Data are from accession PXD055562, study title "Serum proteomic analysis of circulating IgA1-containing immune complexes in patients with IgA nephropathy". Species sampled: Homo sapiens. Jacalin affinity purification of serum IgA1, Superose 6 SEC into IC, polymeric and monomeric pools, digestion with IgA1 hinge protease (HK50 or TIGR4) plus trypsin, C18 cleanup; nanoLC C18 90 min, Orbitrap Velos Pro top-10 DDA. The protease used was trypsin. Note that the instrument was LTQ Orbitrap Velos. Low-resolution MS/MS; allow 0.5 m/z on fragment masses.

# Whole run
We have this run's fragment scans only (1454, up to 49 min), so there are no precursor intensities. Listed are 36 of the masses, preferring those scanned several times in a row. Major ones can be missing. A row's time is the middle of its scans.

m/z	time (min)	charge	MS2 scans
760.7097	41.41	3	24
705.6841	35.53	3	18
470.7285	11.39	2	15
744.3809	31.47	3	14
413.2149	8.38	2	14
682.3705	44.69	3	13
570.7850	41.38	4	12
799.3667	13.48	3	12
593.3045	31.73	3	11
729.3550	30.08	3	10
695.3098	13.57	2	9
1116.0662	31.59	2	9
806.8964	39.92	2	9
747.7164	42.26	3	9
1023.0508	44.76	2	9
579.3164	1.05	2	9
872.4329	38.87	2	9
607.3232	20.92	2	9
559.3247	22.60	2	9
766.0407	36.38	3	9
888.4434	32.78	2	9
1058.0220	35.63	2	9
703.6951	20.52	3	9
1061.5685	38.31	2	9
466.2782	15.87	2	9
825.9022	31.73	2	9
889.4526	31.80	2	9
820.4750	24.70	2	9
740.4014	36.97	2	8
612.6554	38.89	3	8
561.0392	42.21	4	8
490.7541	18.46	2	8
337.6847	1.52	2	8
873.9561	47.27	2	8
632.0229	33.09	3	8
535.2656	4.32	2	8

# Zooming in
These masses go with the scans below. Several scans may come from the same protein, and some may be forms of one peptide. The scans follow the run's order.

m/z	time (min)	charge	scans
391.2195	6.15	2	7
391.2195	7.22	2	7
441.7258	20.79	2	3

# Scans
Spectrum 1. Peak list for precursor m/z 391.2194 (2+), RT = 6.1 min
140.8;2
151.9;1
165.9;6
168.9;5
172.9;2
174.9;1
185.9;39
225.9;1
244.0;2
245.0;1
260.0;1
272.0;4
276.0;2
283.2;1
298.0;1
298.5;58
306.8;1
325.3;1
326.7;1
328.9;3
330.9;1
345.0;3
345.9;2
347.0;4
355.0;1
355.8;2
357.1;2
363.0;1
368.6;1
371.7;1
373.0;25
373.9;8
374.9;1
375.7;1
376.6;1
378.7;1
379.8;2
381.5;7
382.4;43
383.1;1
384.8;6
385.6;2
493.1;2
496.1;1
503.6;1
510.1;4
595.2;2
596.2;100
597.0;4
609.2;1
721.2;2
Fragment matches:
mz,ion
244.0,a3+
345.0,a4+
373.0,b4+
373.9,b4+ iso1
382.4,prec-H2O++
Candidate peptides: {"ATVTHPR": "80%", "something else": "20%"}
Protein: Isoform 2 of Trafficking protein particle complex subunit 9 (TRAPPC9, Q96Q05-2), if the peptide is right

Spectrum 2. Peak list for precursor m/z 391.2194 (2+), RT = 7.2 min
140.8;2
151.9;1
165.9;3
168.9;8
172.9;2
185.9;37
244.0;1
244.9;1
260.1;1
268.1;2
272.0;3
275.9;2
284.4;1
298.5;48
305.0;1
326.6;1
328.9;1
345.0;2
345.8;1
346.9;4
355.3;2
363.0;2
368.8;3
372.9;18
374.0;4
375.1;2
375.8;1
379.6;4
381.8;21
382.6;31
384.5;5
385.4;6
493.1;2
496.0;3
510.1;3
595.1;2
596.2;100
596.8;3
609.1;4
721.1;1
Fragment matches:
mz,ion
168.9,b3-NH3+
185.9,b3+
272.0,y2+
298.5,y5++
381.8,prec-H2O++
493.1,b6-NH3+
510.1,b6+
596.2,y5+
Candidate peptides: {"GGAVQPPR": "55%", "something else": "45%"}
Protein: RalA-binding protein 1 (RALBP1, Q15311), if the peptide is right

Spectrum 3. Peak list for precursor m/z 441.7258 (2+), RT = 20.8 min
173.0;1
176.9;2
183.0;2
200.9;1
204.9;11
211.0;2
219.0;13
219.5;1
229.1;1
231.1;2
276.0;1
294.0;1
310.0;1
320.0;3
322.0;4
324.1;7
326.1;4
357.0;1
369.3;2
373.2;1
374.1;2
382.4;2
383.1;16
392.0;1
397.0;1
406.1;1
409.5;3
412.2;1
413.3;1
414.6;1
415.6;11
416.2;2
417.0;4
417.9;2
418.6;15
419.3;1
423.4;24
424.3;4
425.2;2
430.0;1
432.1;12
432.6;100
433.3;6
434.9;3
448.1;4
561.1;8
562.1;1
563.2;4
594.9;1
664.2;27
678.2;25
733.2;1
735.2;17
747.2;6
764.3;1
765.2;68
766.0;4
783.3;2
Fragment matches:
mz,ion
219.0,b2+
322.0,y2+
432.1,y3-H2O+
432.6,prec-H2O++
561.1,b5+
562.1,b5+ iso1
664.2,y5+
735.2,y6+
Candidate peptides: {"M(+15.99)AITQFR": "35%", "FATITCNL": "20%", "something else": "45%"}

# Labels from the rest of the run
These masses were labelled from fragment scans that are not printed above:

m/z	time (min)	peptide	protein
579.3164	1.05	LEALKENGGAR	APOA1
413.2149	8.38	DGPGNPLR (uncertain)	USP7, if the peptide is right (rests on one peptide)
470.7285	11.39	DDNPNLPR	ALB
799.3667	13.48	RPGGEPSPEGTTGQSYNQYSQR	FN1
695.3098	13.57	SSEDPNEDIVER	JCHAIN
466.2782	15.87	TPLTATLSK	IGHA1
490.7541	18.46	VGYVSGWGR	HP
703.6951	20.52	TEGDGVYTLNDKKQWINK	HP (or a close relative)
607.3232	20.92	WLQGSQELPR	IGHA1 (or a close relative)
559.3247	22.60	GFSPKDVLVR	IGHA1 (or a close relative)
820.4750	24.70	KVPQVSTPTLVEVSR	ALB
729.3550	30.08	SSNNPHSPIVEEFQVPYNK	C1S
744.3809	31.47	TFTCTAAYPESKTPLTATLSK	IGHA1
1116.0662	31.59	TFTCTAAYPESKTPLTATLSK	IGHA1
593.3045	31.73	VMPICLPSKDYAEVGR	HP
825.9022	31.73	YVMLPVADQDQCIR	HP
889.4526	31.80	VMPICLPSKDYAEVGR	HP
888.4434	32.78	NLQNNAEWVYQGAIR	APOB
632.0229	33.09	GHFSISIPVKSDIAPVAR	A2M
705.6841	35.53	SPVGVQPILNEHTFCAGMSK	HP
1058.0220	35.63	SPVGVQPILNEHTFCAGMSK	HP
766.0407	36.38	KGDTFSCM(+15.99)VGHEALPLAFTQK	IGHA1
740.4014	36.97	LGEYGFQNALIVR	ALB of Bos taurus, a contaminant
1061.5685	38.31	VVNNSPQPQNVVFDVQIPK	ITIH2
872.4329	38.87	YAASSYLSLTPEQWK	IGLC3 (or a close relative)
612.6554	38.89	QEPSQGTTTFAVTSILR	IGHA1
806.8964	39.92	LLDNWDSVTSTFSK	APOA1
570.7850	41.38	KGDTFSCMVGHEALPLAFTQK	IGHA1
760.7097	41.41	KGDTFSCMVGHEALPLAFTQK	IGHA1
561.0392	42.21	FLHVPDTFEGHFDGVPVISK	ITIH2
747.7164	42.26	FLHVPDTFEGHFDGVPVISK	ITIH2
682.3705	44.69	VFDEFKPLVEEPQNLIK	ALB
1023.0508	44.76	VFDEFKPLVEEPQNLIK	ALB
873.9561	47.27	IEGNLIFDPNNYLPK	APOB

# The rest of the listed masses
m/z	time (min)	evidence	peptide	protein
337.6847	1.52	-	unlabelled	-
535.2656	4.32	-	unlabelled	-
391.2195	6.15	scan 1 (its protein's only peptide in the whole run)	ATVTHPR (uncertain)	TRAPPC9, if the peptide is right (rests on one peptide)
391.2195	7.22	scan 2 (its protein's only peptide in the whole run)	GGAVQPPR (uncertain)	RALBP1, if the peptide is right (rests on one peptide)
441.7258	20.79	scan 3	M(+15.99)AITQFR (only a guess)	-